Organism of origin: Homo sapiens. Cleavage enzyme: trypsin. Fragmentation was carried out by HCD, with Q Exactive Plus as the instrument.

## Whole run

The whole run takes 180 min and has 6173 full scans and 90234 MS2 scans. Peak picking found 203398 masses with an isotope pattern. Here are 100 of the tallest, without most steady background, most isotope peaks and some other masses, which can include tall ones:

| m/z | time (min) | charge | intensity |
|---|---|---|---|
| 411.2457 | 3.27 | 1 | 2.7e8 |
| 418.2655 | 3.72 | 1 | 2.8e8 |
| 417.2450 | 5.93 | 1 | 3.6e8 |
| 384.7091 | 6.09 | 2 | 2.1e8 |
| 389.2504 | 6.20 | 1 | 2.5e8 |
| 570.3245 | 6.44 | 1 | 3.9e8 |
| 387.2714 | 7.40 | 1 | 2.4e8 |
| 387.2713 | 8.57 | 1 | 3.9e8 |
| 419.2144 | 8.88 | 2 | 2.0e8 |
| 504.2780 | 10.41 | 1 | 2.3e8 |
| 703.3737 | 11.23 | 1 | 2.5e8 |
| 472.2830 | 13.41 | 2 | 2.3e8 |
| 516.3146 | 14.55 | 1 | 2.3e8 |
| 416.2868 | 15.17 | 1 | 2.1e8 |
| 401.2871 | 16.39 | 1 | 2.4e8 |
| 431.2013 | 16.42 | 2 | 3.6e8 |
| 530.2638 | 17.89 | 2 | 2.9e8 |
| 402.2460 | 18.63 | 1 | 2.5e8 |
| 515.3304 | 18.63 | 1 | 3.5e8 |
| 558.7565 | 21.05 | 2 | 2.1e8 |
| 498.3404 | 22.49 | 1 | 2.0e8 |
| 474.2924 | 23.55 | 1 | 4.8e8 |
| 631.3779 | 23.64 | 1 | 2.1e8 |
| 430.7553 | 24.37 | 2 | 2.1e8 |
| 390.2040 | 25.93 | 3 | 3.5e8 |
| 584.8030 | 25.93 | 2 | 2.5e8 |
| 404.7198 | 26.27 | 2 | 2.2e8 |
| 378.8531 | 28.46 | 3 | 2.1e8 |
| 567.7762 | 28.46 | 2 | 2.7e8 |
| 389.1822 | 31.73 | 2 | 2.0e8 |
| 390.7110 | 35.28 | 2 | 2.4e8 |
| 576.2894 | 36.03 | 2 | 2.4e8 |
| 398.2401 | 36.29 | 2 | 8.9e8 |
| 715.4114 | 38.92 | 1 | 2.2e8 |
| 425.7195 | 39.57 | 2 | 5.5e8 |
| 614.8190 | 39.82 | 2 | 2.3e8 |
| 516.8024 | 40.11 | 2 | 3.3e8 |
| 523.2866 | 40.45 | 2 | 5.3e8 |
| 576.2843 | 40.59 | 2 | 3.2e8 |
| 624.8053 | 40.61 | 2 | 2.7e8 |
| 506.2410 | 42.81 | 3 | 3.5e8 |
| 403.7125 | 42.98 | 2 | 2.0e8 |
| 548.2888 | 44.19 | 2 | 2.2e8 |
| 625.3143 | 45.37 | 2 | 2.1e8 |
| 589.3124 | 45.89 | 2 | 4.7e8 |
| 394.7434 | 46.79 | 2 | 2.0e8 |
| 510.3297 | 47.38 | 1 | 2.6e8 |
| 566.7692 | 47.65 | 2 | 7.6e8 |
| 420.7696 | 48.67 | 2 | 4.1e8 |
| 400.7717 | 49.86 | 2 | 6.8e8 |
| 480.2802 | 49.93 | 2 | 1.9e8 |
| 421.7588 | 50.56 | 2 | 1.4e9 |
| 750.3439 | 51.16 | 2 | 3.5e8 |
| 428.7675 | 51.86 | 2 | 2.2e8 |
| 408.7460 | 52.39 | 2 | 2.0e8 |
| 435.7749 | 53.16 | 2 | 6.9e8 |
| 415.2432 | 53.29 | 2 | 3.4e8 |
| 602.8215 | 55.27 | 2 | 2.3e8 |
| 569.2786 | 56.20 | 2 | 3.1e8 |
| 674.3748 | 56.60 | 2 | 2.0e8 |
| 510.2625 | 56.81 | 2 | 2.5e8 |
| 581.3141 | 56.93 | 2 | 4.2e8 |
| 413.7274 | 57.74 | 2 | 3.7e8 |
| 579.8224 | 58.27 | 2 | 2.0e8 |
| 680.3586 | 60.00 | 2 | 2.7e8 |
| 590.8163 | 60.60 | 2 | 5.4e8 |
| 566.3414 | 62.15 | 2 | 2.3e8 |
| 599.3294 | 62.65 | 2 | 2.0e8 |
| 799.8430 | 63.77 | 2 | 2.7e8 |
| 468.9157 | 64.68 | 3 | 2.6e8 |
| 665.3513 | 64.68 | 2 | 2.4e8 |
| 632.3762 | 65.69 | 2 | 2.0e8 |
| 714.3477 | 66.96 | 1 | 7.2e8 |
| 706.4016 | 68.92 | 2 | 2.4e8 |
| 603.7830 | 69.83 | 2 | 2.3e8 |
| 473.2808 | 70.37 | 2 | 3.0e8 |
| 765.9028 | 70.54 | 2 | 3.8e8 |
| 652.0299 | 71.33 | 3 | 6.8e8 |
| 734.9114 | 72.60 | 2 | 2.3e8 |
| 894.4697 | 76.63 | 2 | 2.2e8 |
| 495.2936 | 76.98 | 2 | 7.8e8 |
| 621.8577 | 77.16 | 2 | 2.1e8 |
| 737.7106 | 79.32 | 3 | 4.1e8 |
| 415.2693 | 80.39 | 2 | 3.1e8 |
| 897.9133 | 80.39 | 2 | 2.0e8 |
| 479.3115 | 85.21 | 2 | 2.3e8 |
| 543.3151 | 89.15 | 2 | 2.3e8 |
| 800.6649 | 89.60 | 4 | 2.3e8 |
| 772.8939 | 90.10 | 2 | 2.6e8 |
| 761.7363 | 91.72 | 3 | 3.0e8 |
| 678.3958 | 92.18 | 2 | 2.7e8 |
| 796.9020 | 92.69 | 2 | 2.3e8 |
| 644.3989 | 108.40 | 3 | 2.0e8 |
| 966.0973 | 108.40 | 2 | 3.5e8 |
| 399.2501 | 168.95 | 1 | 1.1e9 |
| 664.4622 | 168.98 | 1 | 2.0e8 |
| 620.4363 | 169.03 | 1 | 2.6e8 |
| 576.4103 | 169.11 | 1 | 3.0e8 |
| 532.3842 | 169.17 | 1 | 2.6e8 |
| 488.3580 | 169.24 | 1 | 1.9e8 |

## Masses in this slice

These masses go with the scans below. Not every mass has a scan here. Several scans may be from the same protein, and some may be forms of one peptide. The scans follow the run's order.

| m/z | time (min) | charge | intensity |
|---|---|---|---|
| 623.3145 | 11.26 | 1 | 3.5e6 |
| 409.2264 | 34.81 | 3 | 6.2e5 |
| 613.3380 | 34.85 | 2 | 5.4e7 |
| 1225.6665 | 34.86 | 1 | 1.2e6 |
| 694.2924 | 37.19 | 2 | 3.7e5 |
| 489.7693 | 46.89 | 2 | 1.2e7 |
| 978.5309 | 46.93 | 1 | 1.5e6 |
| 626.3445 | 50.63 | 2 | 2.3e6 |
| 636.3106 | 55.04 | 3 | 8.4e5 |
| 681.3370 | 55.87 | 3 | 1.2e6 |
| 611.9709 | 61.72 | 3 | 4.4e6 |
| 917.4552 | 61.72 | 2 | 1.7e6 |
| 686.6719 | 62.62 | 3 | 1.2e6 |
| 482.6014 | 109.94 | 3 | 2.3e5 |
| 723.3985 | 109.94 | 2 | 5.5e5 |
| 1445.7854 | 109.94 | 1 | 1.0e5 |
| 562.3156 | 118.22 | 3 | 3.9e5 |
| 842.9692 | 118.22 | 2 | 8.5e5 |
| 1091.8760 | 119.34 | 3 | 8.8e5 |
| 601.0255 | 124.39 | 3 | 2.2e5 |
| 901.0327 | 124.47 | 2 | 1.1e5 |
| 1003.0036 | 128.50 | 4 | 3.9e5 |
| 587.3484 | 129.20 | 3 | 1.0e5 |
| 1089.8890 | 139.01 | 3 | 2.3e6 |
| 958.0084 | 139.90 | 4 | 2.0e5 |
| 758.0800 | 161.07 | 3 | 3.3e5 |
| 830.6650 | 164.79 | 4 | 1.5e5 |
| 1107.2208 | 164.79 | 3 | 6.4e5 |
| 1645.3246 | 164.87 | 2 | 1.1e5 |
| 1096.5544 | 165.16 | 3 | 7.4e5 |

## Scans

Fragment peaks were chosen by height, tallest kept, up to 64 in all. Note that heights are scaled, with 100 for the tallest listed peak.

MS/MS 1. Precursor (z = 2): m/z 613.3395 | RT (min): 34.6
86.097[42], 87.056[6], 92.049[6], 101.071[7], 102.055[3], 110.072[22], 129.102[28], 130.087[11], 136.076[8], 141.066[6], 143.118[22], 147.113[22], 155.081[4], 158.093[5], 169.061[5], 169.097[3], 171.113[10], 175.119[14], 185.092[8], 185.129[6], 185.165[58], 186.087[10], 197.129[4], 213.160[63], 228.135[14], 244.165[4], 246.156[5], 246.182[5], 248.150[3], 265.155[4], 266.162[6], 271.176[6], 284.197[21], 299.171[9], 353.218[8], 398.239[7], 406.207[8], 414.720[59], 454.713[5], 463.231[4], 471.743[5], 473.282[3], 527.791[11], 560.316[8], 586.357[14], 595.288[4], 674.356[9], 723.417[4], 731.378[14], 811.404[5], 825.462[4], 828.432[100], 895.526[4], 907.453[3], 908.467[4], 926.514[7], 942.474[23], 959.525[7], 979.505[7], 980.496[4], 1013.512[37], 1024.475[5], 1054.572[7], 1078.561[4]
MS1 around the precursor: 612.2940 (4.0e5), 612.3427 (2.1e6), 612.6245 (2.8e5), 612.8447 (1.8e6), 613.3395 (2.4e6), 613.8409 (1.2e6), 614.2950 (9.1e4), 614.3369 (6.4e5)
Assignment: VLANPGNSQVAR - 99%
Assignments:
ion	m/z
y(8)	828.432
b(2)	213.160
y(8)²⁺	414.720
a(2)	185.165
immonium L/I	86.097
y(10)	1013.512
y(9)	942.474
internal VA-CO	143.118
b(3)	284.197
y(7)	731.378
y(1)	175.119
internal QV	228.135
internal AN	186.087
internal VA	171.113
y(6)	674.356
internal LAN	299.171
y(5)	560.316
y(8)-NH3²⁺	406.207
b(4)	398.239
immonium Q	101.071
immonium N	87.056
internal LA	185.129
y(2)	246.156
y(1)-NH3	158.093
y(8)-NH3	811.404
y(9)²⁺	471.743
internal PG	155.081
y(9)-NH3²⁺	463.231
y(4)	473.282

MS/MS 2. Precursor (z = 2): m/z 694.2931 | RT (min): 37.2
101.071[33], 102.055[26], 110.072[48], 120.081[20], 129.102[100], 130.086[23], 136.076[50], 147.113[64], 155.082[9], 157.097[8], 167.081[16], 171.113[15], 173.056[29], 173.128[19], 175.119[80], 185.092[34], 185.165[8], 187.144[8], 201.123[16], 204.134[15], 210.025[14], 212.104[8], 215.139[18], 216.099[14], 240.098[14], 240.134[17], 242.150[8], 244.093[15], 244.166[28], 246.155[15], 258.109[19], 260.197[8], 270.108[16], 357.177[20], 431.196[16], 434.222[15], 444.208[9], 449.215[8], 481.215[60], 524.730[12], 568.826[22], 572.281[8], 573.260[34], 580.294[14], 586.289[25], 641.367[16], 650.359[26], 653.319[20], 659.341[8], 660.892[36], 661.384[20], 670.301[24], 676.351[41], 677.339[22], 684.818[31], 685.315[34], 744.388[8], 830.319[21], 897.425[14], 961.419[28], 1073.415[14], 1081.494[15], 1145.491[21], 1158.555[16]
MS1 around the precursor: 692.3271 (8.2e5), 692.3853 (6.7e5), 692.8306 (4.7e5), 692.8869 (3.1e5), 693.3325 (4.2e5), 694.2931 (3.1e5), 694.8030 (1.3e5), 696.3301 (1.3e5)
Assignment: LSNNEC(+57.02)SC(+57.02)TFR - 90%
Assignments:
ion	m/z
y(1)	175.119
immonium E	102.055
y(5)	670.301
immonium F	120.081
a(2)	173.128
b(2)	201.123
y(8)	1073.415

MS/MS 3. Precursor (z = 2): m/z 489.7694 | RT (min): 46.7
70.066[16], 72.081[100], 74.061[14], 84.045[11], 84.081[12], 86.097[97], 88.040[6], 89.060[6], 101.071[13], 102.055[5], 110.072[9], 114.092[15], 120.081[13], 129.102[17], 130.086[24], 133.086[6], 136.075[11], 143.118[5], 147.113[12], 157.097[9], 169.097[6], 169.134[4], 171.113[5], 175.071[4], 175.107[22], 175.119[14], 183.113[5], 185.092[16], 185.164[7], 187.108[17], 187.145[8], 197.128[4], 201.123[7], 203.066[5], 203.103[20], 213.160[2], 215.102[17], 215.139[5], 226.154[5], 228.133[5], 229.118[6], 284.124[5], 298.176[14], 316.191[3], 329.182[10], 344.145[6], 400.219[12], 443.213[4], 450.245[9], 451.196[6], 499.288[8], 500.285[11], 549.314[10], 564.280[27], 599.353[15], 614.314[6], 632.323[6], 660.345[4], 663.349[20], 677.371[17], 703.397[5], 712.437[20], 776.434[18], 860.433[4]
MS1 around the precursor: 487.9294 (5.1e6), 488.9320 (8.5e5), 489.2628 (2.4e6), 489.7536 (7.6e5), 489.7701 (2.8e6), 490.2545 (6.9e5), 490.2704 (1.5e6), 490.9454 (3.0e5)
Assignment: TTLVIM(+15.99)ER - 99%
Assignments:
ion	m/z
immonium V	72.081
immonium L/I	86.097
y(4)	564.280
a(2)	175.107
y(6)-CH4SO	712.437
y(5)	663.349
b(2)	203.103
y(6)	776.434
b(2)-H2O	185.092
y(5)-CH4SO	599.353
b(3)-H2O	298.176
y(1)	175.119
a(1)	74.061
y(4)-CH4SO	500.285
immonium E-H2O	84.045
internal TL-CO	187.145
internal LV-CO	185.164
y(3)	451.196
internal TL	215.139
immonium E	102.055
internal TL-H2O	197.128
b(3)	316.191
internal LV	213.160

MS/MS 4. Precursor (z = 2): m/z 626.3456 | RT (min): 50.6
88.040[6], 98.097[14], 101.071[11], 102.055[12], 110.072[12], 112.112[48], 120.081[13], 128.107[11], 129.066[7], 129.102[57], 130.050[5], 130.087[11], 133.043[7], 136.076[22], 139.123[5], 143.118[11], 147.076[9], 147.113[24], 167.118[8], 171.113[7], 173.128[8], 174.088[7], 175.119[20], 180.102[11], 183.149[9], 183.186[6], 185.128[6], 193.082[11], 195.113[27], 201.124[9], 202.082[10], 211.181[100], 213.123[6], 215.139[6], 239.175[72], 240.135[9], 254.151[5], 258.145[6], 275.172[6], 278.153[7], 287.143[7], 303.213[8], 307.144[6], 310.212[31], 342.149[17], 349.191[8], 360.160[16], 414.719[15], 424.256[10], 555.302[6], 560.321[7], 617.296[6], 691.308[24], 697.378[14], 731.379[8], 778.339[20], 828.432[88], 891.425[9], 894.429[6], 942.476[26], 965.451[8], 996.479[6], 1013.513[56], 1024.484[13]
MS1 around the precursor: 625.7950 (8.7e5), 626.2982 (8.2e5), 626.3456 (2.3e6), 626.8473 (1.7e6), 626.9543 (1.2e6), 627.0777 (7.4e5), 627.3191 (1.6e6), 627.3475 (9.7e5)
Compared with scan 1, the neutral mass is about 26.01 Da heavier. The peaks in common include scan 1's y(1), y(7), y(8), y(8)²⁺, y(9) and y(10). Moved by the same mass: scan 1's b(2) to 239.175, b(3) to 310.212, b(4) to 424.256.
Assignment: (+26.02)-VLANPGNSQVAR - 70%
Assignments:
ion	m/z
a(2)	211.181
y(8)	828.432
b(2)	239.175
y(10)	1013.513
b(3)	310.212
y(9)	942.476
y(1)	175.119
y(8)²⁺	414.719
a(1)	98.097
internal VA-CO	143.118
immonium Q	101.071
internal NS	202.082
b(4)	424.256
y(7)	731.379
internal VA	171.113
internal NS-CO	174.088
y(10)-NH3	996.479
internal LA	185.128

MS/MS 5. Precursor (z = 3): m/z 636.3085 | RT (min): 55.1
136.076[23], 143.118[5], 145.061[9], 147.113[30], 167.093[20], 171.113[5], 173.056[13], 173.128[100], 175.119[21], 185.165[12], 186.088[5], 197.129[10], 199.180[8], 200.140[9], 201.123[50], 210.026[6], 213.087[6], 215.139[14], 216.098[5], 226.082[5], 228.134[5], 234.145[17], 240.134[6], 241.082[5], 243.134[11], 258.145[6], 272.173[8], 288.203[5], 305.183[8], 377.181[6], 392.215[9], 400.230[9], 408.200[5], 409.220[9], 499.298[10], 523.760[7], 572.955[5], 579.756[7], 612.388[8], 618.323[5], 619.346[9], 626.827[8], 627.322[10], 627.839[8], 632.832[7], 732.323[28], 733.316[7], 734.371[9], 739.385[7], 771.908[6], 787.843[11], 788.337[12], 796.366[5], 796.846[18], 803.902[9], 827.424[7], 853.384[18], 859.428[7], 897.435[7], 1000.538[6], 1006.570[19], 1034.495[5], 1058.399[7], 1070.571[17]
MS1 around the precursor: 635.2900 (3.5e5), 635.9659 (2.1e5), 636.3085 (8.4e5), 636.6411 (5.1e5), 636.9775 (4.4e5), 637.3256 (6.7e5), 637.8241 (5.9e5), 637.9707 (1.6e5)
Assignment: GDQENVH(+57.02)PDVM(+15.99)LVQPR - 75%
Assignments:
ion	m/z
y(1)	175.119
y(9)-CH4SO	1006.570
y(9)	1070.571
b(2)	173.056
y(4)	499.298
y(13)²⁺	803.902
y(3)	400.230
a(2)	145.061
y(5)	612.388
y(2)	272.173
y(14)-NH3²⁺	859.428
y(12)²⁺	739.385
y(10)²⁺	632.832
y(13)-CH4SO²⁺	771.908

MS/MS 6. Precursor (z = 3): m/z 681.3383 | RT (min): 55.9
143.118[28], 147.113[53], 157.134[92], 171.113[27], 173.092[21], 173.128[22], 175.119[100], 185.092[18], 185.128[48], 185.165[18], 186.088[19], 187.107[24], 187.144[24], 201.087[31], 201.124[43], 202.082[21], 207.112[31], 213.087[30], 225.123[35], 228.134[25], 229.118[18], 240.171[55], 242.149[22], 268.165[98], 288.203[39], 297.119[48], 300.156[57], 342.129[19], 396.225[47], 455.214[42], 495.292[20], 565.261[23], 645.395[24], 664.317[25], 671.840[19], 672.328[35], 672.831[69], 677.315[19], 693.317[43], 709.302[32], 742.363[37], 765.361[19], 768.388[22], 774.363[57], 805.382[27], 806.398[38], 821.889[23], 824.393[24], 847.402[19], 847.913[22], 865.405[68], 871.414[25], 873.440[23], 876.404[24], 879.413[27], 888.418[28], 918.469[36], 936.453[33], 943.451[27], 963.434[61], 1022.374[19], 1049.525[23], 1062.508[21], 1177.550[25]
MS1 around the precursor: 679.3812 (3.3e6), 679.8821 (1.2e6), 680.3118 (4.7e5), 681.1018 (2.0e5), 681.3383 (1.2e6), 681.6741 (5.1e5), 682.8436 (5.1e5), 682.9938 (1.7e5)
Assignment: (+26.02)-LQQVLQM(+15.99)ESHIQSTSDR - 85%
Assignments:
ion	m/z
y(1)	175.119
b(2)	268.165
y(13)²⁺	774.363
a(2)	240.171
b(3)	396.225
y(6)	693.317
y(7)	806.398
y(13)-CH4SO²⁺	742.363
y(12)-NH3²⁺	709.302
y(15)-NH3²⁺	879.413
y(8)	943.451
y(5)	565.261
b(4)	495.292
y(13)-H2O²⁺	765.361

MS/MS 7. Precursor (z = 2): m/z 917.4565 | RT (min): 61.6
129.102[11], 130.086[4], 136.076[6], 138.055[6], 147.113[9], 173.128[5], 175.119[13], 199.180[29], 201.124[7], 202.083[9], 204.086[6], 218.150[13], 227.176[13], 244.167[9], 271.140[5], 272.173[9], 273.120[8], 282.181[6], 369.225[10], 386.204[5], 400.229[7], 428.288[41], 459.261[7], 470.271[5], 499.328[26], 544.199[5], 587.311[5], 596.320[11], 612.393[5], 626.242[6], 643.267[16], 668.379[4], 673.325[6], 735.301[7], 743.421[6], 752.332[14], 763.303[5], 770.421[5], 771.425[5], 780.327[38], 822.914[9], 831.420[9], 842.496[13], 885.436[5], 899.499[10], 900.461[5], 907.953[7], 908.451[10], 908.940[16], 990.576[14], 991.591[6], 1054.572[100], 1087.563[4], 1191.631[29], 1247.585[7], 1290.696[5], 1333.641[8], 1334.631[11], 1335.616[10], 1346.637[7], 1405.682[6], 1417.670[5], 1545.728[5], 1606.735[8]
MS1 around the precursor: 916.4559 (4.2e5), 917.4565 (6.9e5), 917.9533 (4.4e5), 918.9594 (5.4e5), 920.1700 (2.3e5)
Assignment: GDQENVHPDVMLVQPR - 99%
Assignments:
ion	m/z
y(9)	1054.572
b(7)	780.327
y(10)	1191.631
parent-NH3²⁺	908.940
b(6)	643.267
a(7)	752.332
y(7)	842.496
y(1)	175.119
y(10)²⁺	596.320
parent-H2O²⁺	908.451
b(12)	1335.616
y(2)	272.173
y(14)²⁺	831.420
y(14)-NH3²⁺	822.914
a(3)	273.120
y(3)	400.229
y(6)	743.421
b(6)-NH3	626.242
y(11)	1290.696
y(10)-H2O²⁺	587.311
b(7)-NH3	763.303
b(5)	544.199

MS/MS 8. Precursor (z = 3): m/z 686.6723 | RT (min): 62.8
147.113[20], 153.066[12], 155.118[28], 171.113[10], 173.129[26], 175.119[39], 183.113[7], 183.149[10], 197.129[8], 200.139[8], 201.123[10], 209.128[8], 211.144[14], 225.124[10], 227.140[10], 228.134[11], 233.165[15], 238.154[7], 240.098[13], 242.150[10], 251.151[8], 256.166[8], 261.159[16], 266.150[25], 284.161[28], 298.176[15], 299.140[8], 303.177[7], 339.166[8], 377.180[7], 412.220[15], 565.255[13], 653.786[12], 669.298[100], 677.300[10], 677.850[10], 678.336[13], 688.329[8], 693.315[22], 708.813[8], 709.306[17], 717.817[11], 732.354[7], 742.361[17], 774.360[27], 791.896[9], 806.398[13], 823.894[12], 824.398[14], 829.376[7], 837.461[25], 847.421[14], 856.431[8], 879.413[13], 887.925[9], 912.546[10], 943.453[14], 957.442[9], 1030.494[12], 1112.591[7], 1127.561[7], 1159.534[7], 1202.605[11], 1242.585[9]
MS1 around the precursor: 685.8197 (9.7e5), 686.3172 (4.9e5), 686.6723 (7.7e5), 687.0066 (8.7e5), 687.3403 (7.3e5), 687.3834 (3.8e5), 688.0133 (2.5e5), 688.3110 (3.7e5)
Compared with scan 6, the neutral mass is about 16.00 Da heavier. Shared peaks include scan 6's y(1), y(5), y(6), y(7), y(8) and y(13)²⁺. Shifted by that mass: that scan's b(2) to 284.161, b(3) to 412.220.
Assignment: (+42.01)-LQQVLQM(+15.99)ESHIQSTSDR - 85%
Assignments:
ion	m/z
y(1)	175.119
b(2)	284.161
y(13)²⁺	774.360
b(2)-H2O	266.150
y(6)	693.315
y(13)-CH4SO²⁺	742.361
y(12)-NH3²⁺	709.306
b(3)	412.220
y(14)²⁺ isotope	824.398
y(8)	943.453
y(15)-NH3²⁺	879.413
y(7)	806.398
y(5)	565.255
y(9)	1030.494
y(14)²⁺	823.894
y(11)²⁺	653.786
y(12)²⁺	717.817
y(14)-CH4SO²⁺	791.896
y(15)²⁺	887.925
a(2)	256.166
y(12)-H2O²⁺	708.813
y(3)	377.180
y(10)	1159.534

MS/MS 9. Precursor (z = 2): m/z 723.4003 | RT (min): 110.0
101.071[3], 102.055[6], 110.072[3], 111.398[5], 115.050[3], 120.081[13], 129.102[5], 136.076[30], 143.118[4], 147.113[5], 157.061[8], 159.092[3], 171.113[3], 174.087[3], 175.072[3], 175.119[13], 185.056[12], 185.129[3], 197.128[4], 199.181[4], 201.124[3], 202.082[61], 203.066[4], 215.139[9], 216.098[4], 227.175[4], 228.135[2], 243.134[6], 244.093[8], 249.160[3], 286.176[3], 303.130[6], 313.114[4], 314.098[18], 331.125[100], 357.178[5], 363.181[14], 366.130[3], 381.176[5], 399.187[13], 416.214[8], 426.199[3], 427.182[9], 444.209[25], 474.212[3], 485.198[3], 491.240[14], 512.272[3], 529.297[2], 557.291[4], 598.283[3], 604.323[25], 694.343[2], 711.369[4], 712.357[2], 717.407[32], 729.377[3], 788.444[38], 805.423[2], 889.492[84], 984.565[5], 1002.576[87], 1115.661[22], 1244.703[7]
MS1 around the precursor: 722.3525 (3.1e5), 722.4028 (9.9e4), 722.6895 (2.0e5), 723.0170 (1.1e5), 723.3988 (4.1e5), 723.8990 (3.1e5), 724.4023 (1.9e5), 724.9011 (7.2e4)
Assignment: SNEILTAIIQGMR - 99%
Assignments:
ion	m/z
b(3)	331.125
y(9)	1002.576
y(8)	889.492
b(2)	202.082
y(7)	788.444
y(6)	717.407
y(5)	604.323
b(4)	444.209
y(10)	1115.661
b(3)-NH3	314.098
y(4)	491.240
y(3)	363.181
y(1)	175.119
b(2)-NH3	185.056
internal LT	215.139
b(4)-NH3	427.182
internal NE	244.093
a(4)	416.214
y(11)	1244.703
internal EI	243.134
a(3)	303.130
immonium E	102.055
y(9)-H2O	984.565
internal NEI	357.178
b(5)	557.291
internal LT-H2O	197.128
b(7)-H2O	711.369
internal IL	227.175
internal IL-CO	199.181
b(3)-H2O	313.114
internal NE-CO	216.098
a(2)	174.087
b(4)-H2O	426.199
y(4)-NH3	474.212
b(7)	729.377
internal AI	185.129
internal LTA	286.176
immonium Q	101.071
b(7)-NH3	712.357
a(5)	529.297

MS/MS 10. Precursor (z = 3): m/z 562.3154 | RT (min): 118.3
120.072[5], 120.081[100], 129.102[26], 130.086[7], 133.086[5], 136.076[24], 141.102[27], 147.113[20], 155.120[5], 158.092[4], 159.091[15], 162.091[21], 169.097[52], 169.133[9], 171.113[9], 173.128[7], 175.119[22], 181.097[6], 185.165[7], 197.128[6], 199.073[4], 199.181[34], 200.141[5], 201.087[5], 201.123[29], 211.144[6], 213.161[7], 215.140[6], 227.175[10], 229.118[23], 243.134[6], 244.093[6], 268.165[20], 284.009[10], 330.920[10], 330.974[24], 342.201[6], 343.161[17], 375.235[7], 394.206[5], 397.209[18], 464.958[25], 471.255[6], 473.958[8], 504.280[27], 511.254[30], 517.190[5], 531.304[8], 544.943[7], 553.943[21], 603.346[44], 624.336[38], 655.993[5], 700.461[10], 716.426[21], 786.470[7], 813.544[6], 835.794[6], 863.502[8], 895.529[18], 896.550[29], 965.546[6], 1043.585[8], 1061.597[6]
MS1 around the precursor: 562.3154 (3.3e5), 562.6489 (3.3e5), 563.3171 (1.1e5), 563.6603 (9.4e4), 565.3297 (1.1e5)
Assignment: (+26.02)-AAVENLPTFLVELSR - 90%
Assignments:
ion	m/z
immonium F	120.081
b(2)	169.097
y(5)	603.346
b(6)	624.336
b(5)	511.254
internal LS	201.123
y(4)	504.280
a(2)	141.102
internal VE	229.118
y(1)	175.119
y(6)	716.426
b(3)	268.165
b(4)	397.209
internal VEN	343.161
internal AV	171.113
y(7)	863.502
y(9)-H2O	1043.585
y(9)²⁺	531.304
internal LV	213.161
y(3)	375.235
internal LV-CO	185.165
internal LS-CO	173.128
internal EL-CO	215.140
y(9)	1061.597
internal EN	244.093
internal LVE	342.201
internal EL	243.134
internal LP	211.144
y(1)-NH3	158.092

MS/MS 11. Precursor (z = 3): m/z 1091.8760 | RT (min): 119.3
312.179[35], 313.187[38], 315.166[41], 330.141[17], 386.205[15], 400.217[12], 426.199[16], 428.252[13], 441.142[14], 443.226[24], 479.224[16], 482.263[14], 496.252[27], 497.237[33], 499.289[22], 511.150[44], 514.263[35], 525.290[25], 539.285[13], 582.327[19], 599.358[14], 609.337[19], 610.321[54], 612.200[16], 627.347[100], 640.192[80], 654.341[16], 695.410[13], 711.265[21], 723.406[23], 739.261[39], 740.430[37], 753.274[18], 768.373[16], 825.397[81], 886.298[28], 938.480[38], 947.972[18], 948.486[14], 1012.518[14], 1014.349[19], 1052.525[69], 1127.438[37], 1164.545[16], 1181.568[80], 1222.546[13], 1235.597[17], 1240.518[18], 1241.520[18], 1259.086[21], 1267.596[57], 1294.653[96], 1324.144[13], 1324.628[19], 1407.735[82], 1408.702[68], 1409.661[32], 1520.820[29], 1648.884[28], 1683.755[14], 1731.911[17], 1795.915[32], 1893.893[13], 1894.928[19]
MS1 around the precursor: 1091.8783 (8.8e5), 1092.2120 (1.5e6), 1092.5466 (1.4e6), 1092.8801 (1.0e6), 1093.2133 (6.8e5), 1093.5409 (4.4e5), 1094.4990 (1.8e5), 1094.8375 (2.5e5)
Assignment: ALQSNIIPFC(+47.98)DEVM(+15.99)QLLLENLGNENVHR - 85%
Assignments:
ion	m/z
b(6)	627.347
y(11)	1294.653
y(12)	1407.735
y(7)	825.397
internal PFC(+47.98)DE	640.192
y(10)	1181.568
y(9)	1052.525
y(21)²⁺	1267.596
b(6)-NH3	610.321
internal PFC(+47.98)D	511.150
internal SNI	315.166
internal PFC(+47.98)DEV	739.261
y(8)	938.480
b(3)	313.187
b(7)	740.430
y(2)	312.179
b(5)	514.263
b(5)-NH3	497.237
y(15)	1795.915
y(13)	1520.820
y(14)	1648.884
b(5)-H2O	496.252
y(4)	525.290
internal LQSN	443.226
b(7)-NH3	723.406
y(21)-NH3²⁺	1259.086
b(6)-H2O	609.337
y(21)-CH4SO²⁺	1235.597
internal QSN	330.141
y(15)-CH4SO	1731.911
y(10)-NH3	1164.545
y(6)	768.373
y(17)²⁺	1012.518
internal SNII	428.252
b(4)	400.217

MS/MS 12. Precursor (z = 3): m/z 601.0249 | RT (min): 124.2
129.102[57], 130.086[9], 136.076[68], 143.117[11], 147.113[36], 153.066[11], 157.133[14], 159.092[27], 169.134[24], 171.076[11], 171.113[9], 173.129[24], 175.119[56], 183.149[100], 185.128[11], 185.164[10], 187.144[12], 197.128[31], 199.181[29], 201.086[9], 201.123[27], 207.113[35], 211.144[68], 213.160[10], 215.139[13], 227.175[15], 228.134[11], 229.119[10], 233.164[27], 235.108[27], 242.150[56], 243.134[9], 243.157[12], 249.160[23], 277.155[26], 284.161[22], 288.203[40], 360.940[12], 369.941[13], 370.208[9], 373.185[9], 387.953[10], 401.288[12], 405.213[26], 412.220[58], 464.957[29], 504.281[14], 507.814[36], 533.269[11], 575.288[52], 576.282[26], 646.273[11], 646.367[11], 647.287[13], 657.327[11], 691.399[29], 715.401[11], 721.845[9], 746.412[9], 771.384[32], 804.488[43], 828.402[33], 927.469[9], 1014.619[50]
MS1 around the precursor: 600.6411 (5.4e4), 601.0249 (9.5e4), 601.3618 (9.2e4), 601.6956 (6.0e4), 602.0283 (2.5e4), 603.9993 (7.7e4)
Assignment: (+42.01)-GALQYLVPILTQTLTK - 90%
Assignments:
ion	m/z
immonium Y	136.076
b(4)	412.220
y(1)-H2O	129.102
b(5)	575.288
y(9)	1014.619
y(7)	804.488
y(1)	147.113
y(9)²⁺	507.814
y(6)	691.399
internal LQY	405.213
b(3)	284.161
internal QYLV	504.281
b(2)-H2O	153.066
b(2)	171.076
y(1)-NH3	130.086

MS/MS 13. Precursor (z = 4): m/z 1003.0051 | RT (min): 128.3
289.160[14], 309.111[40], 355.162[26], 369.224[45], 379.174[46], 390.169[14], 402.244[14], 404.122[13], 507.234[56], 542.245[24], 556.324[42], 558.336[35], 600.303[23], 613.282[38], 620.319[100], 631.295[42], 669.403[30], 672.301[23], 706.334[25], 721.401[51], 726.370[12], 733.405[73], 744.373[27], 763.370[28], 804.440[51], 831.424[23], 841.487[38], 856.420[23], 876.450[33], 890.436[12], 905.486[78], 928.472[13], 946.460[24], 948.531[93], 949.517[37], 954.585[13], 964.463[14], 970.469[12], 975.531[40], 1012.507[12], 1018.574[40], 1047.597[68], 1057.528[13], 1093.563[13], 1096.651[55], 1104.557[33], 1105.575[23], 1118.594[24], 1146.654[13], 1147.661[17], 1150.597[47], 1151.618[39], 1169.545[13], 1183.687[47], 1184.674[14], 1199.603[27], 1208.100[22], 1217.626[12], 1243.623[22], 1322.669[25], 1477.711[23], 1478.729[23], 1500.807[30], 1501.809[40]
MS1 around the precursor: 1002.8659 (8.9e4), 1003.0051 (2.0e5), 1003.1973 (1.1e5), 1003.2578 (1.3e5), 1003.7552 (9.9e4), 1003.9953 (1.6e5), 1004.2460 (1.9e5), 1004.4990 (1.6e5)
Assignment: ESTLEAIGYIC(+57.02)QDIDPEQLQDKSNEILTAIIQGM(+15.99)R picked at isotope +1 - 85%
Assignments:
ion	m/z
y(5)	620.319
y(8)	905.486
y(6)	733.405
y(4)	507.234
y(7)	804.440
y(20)²⁺	1150.597
y(3)	379.174
y(5)-CH4SO	556.324
b(6)	631.295
y(9)	1018.574
b(6)-H2O	613.282
y(8)-CH4SO	841.487
y(6)-CH4SO	669.403
b(7)	744.373
y(21)-NH3²⁺	1199.603
internal PEQ	355.162
b(5)-H2O	542.245
y(20)-CH4SO²⁺	1118.594
b(9)-H2O	946.460
y(21)²⁺	1208.100
b(9)	964.463
internal C(+57.02)QD	404.122
y(19)-NH3²⁺	1093.563
b(7)-H2O	726.370

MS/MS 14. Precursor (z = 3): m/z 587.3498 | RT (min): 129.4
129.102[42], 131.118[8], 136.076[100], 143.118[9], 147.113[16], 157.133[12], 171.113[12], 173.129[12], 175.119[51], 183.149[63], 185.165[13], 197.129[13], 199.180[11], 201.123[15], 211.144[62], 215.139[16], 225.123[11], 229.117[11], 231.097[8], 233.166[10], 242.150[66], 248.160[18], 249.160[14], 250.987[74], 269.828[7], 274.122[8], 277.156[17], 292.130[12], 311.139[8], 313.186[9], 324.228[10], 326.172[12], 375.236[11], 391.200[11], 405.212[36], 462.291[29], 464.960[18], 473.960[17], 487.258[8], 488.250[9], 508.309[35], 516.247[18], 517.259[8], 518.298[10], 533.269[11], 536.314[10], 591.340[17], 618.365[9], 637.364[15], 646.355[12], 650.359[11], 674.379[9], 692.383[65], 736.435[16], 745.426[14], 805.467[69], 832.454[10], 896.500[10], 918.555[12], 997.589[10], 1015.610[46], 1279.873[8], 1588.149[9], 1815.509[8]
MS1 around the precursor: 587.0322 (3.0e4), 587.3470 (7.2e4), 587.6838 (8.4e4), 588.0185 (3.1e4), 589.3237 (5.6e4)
Assignment: GALQYLVPILTQ(+0.98)TLTK - 98%
Assignments:
ion	m/z
immonium Y	136.076
y(7)	805.467
b(3)	242.150
y(6)	692.383
internal PI-CO	183.149
internal PI	211.144
y(9)	1015.610
y(1)-H2O	129.102
internal LQY	405.212
y(9)²⁺	508.309
y(4)	462.291
y(2)	248.160
b(5)-NH3	516.247
y(5)	591.340
internal YL	277.156
y(1)	147.113
internal LT	215.139
internal YL-CO	249.160
b(7)	745.426
internal VP	197.129
internal QY	292.130
b(6)	646.355
y(8)	918.555
b(5)	533.269
internal LQYL	518.298
y(9)-H2O	997.589
internal PIL	324.228
a(6)	618.365
y(6)-H2O	674.379
internal ALQ	313.186
internal TQ(+0.98)	231.097

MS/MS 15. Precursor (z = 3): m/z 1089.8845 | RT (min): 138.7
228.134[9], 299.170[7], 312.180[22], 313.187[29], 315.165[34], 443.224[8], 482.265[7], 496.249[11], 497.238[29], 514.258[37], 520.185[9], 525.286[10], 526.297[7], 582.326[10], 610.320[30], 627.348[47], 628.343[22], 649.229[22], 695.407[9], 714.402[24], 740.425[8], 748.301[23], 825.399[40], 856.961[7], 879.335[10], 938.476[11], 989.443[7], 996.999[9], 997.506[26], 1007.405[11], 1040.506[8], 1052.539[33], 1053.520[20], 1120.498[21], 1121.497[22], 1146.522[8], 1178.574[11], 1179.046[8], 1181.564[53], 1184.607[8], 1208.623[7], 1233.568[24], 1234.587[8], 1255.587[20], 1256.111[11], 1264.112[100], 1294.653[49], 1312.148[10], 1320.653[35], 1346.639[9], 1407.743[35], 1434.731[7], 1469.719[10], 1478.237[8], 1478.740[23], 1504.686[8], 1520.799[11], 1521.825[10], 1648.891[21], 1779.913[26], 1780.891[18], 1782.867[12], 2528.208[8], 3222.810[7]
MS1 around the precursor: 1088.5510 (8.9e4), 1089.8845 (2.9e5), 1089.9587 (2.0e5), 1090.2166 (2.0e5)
Assignment: ALQSNIIPFC(+57.02)DEVMQLLLENLGNENVHR picked at isotope +1 - 90%
Assignments:
ion	m/z
y(21)²⁺	1264.112
y(10)	1181.564
y(11)	1294.653
b(6)	627.348
y(7)	825.399
b(5)	514.258
y(12)	1407.743
y(22)²⁺	1320.653
internal SNI	315.165
y(9)	1052.539
b(6)-NH3	610.320
b(5)-NH3	497.238
b(3)	313.187
y(15)	1779.913
internal PFC(+57.02)DEV	748.301
internal PFC(+57.02)DE	649.229
y(2)	312.180
y(14)	1648.891
y(21)-NH3²⁺	1255.587
y(18)-NH3²⁺	1053.520
y(13)	1520.799
y(8)	938.476
b(5)-H2O	496.249
y(22)-NH3²⁺	1312.148
b(13)-H2O	1469.719
y(4)	525.286
internal PFC(+57.02)D	520.185
internal NI	228.134
internal LQSN	443.224
b(7)	740.425

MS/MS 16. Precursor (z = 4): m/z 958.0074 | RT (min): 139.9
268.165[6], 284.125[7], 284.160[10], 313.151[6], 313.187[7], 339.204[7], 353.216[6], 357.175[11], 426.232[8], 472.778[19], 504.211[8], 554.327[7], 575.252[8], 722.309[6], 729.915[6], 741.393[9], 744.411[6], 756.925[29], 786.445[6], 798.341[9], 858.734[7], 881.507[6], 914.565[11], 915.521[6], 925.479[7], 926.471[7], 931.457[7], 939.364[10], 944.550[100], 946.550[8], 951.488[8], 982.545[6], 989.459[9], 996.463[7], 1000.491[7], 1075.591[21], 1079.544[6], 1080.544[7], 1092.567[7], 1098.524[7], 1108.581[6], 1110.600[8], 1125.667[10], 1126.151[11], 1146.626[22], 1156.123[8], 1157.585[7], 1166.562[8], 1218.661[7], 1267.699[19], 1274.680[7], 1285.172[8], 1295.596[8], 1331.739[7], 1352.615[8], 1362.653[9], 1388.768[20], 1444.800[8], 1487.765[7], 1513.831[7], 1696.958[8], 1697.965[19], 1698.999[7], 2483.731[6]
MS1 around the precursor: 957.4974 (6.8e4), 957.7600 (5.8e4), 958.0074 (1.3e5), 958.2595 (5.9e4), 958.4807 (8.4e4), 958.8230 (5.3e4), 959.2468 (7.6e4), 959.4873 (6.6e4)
Assignment: DAAVM(+15.99)AFGC(+57.02)ILEGPEPSQ(+0.98)LKPLVIQAMPTLIELMK picked at isotope +1 - 40%; else DAAVM(+15.99)AFGC(+57.02)ILEGPEPSQLKPLVIQ(+0.98)AMPTLIELMK picked at isotope +1 - 40%; else DAAVM(+15.99)AFGC(+57.02)ILEGPEPSQLKPLVIQAMPTLIELMK picked at isotope +2 - 10%
Assignments, assuming the first:
ion	m/z
y(8)	944.550
y(10)	1146.626
y(9)	1075.591
y(25)²⁺	1388.768
y(8)²⁺	472.778
y(23)²⁺	1267.699
y(15) isotope	1697.965
b(4)	357.175
y(20)²⁺	1126.151
b(9)	939.364
b(6)	575.252
y(15)	1696.958
b(5)	504.211
internal EGP	284.125
y(11)	1274.680
internal IQA	313.187
b(7)	722.309

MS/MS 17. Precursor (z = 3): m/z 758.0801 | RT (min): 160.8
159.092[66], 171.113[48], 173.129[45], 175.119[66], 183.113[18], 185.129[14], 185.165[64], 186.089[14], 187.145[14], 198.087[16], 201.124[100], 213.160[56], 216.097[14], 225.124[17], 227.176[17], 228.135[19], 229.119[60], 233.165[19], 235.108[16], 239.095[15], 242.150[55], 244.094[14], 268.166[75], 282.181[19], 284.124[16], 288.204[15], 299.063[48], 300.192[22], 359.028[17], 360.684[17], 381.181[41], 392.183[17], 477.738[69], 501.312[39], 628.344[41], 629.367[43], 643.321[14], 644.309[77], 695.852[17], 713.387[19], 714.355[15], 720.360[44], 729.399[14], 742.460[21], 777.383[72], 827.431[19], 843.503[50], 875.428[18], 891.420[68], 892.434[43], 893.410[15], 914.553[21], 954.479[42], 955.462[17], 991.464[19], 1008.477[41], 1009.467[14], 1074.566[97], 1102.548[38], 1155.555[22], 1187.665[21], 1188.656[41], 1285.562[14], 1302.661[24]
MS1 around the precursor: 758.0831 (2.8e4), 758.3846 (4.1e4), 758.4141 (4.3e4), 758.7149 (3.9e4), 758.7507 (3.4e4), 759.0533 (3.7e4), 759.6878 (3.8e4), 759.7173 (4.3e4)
Assignment: (+26.02)-IQFNDLQSLLC(+57.02)ATLQNVLR - 60%
Assignments:
ion	m/z
y(9)	1074.566
b(5)	644.309
b(2)	268.166
y(1)	175.119
y(7)	843.503
y(5)	629.367
b(8)-H2O	954.479
y(4)	501.312
y(8)	914.553
y(10)	1187.665
y(6)	742.460
b(8)-NH3	955.462
y(2)	288.204

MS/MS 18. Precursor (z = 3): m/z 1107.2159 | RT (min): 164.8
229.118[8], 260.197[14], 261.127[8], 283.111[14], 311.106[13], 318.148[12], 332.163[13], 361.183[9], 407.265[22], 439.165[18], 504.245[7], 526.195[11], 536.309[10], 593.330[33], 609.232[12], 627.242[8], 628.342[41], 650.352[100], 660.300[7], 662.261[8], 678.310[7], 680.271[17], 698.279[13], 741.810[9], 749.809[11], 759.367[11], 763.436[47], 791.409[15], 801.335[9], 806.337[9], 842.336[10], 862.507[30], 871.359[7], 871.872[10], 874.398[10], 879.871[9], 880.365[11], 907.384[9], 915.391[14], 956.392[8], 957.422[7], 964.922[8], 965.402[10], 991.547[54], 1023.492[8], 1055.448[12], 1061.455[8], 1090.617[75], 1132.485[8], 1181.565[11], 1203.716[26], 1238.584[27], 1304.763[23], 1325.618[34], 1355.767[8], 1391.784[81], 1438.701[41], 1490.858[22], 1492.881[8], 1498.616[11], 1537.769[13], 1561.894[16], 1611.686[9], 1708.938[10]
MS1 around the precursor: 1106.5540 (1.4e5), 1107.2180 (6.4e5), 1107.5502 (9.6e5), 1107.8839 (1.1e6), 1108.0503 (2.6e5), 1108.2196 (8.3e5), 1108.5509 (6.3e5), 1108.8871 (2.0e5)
Assignment: M(+31.99)FQSTAGSGGVQEDALM(+15.99)AVSTLVEVLGGEFLK - 90%
Assignments:
ion	m/z
y(6)	650.352
y(13)	1391.784
y(10)	1090.617
y(9)	991.547
y(7)	763.436
y(5)	593.330
y(8)	862.507
y(14)	1490.858
y(3)	407.265
b(3)	439.165
b(6)-H2O	680.271
y(15)	1561.894
y(2)	260.197
a(2)	283.111
b(6)	698.279
b(2)	311.106
internal ALM(+15.99)	332.163
internal M(+15.99)AV	318.148
b(5)-H2O	609.232
b(11)	1055.448
b(4)	526.195
b(15)	1498.616
y(4)	536.309
b(8)	842.336
y(16)	1708.938
b(16)	1611.686
internal LM(+15.99)	261.127
internal VE	229.118
b(5)	627.242

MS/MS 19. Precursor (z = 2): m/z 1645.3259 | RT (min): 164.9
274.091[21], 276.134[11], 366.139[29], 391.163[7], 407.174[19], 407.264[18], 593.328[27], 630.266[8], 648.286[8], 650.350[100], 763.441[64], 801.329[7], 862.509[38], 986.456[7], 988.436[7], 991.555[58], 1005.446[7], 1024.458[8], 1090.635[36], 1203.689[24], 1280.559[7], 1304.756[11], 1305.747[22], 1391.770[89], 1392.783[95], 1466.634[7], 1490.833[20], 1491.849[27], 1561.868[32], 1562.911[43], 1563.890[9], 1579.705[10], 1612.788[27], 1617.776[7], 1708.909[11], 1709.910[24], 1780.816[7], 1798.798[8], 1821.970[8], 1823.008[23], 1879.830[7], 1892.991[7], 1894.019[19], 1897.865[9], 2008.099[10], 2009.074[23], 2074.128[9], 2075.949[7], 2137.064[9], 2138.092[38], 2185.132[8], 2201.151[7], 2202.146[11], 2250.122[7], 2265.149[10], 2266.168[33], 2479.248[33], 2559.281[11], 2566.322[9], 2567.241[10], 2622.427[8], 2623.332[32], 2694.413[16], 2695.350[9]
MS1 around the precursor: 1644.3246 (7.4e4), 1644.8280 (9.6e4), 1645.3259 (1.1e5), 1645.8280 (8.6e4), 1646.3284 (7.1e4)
Assignment: MFQSTAGSGGVQEDALM(+15.99)AVSTLVEVLGGEFLK picked at isotope +2 - 95%
Assignments:
ion	m/z
y(6)	650.350
y(13) isotope	1392.783
y(13)	1391.770
y(7)	763.441
y(9)	991.555
y(8)	862.509
y(10)	1090.635
y(21) isotope	2266.168
y(15)	1561.868
y(14) isotope	1491.849
y(5)	593.328
y(11)	1203.689
y(16) isotope	1709.910
y(14)	1490.833
b(3)	407.174
y(3)	407.264
internal FQ	276.134
y(16)	1708.909
y(12)	1304.756
y(21)	2265.149
y(19)	2008.099
b(16)	1579.705
b(6)-H2O	648.286
y(17)	1821.970
b(11)-H2O	1005.446
internal GGEF	391.163
b(19)-NH3	1879.830
b(15)	1466.634
b(13)	1280.559

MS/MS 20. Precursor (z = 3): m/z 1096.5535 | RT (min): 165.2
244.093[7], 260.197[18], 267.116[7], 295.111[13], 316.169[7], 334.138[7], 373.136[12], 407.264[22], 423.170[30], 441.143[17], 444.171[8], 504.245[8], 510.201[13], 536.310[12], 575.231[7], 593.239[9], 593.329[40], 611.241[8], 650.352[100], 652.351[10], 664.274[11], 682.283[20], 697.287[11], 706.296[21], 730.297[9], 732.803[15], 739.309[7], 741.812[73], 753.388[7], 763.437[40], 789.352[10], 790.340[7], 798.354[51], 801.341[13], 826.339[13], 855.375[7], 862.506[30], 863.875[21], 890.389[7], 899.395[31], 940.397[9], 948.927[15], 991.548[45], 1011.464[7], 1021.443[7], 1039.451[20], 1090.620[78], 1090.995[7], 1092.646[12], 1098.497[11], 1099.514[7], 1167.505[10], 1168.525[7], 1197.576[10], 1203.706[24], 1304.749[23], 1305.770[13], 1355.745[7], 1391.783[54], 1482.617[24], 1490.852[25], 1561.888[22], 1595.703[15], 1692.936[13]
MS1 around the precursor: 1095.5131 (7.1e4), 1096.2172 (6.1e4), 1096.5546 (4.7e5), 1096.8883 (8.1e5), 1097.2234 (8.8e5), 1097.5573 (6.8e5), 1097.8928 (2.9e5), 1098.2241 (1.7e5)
Relative to scan 18, the neutral mass is about 31.99 Da lighter. Recurring here: scan 18's y(6), y(7), y(8), y(9), y(10), y(13), y(14) and y(15).
Assignment: M(+15.99)FQSTAGSGGVQEDALMAVSTLVEVLGGEFLK - 99%
Assignments:
ion	m/z
y(6)	650.352
y(10)	1090.620
y(13)	1391.783
y(9)	991.548
y(7)	763.437
y(5)	593.329
b(3)	423.170
y(8)	862.506
y(14)	1490.852
y(11)	1203.706
b(15)	1482.617
y(12)	1304.749
y(3)	407.264
y(15)	1561.888
b(11)	1039.451
b(6)	682.283
y(2)	260.197
b(16)	1595.703
b(2)	295.111
b(4)	510.201
y(16)	1692.936
b(8)	826.339
y(4)	536.310
internal QED	373.136
b(6)-H2O	664.274
b(12)	1167.505
b(10)	940.397
b(5)-H2O	593.239
internal QEDA	444.171
internal ALM	316.169
a(11)	1011.464
b(11)-H2O	1021.443
a(2)	267.116
internal GEF	334.138
b(7)	739.309
internal GGE	244.093

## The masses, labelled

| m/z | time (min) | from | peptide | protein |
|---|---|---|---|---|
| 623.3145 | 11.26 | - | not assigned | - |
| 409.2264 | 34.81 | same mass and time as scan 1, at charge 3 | VLANPGNSQVAR | KPNB1 |
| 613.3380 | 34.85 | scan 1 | VLANPGNSQVAR | KPNB1 |
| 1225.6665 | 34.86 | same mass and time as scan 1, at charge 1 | VLANPGNSQVAR | KPNB1 |
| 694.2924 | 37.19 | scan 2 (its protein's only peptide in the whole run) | LSNNEC(+57.02)SC(+57.02)TFR | CSF2RA (rests on one peptide) |
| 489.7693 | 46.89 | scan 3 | TTLVIM(+15.99)ER | KPNB1 |
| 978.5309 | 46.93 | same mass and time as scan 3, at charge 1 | TTLVIM(+15.99)ER | KPNB1 |
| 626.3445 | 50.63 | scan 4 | (+26.02)-VLANPGNSQVAR (uncertain) | KPNB1, if the peptide is right |
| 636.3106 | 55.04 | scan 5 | GDQENVH(+57.02)PDVM(+15.99)LVQPR (uncertain) | KPNB1, if the peptide is right |
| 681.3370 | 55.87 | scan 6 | (+26.02)-LQQVLQM(+15.99)ESHIQSTSDR | KPNB1 |
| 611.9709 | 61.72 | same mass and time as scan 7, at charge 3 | GDQENVHPDVMLVQPR | KPNB1 |
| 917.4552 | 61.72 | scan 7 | GDQENVHPDVMLVQPR | KPNB1 |
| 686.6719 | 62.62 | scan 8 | (+42.01)-LQQVLQM(+15.99)ESHIQSTSDR | KPNB1 |
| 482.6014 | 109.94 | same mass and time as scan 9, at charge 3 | SNEILTAIIQGMR | KPNB1 |
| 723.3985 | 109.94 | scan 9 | SNEILTAIIQGMR | KPNB1 |
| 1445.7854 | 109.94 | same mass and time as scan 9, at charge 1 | SNEILTAIIQGMR | KPNB1 |
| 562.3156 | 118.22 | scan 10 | (+26.02)-AAVENLPTFLVELSR | KPNB1 |
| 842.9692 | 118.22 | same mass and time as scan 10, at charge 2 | (+26.02)-AAVENLPTFLVELSR | KPNB1 |
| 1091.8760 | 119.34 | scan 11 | ALQSNIIPFC(+47.98)DEVM(+15.99)QLLLENLGNENVHR | KPNB1 |
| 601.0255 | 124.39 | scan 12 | (+42.01)-GALQYLVPILTQTLTK | KPNB1 |
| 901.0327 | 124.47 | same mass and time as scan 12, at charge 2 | (+42.01)-GALQYLVPILTQTLTK | KPNB1 |
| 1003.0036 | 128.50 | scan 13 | ESTLEAIGYIC(+57.02)QDIDPEQLQDKSNEILTAIIQGM(+15.99)R picked at isotope +1 | KPNB1 |
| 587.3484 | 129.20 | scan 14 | GALQYLVPILTQ(+0.98)TLTK | KPNB1 |
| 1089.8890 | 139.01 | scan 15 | ALQSNIIPFC(+57.02)DEVMQLLLENLGNENVHR picked at isotope +1 | KPNB1 |
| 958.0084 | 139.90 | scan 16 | DAAVM(+15.99)AFGC(+57.02)ILEGPEPSQ(+0.98)LKPLVIQAMPTLIELMK picked at isotope +1 (uncertain) | KPNB1 |
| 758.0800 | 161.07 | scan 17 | (+26.02)-IQFNDLQSLLC(+57.02)ATLQNVLR (uncertain) | KPNB1, if the peptide is right |
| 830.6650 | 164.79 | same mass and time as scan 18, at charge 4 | M(+31.99)FQSTAGSGGVQEDALM(+15.99)AVSTLVEVLGGEFLK | KPNB1 |
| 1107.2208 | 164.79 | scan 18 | M(+31.99)FQSTAGSGGVQEDALM(+15.99)AVSTLVEVLGGEFLK | KPNB1 |
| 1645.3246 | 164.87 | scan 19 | MFQSTAGSGGVQEDALM(+15.99)AVSTLVEVLGGEFLK picked at isotope +2 | KPNB1 |
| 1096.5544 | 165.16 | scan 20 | M(+15.99)FQSTAGSGGVQEDALMAVSTLVEVLGGEFLK | KPNB1 |

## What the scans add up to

- Scans 1, 3, 6, 7, 8, 9, 10, 11, 12, 13, 14, 15, 16, 18, 19 and 20: 11 peptides of Importin subunit beta-1 (KPNB1, Q14974). These scans cover residues 28-54, 148-182, 317-332, 384-418, 550-574, 614-645, 680-707 and 778-793 of its 876 residues. Scans 4, 5 and 17 may belong here too.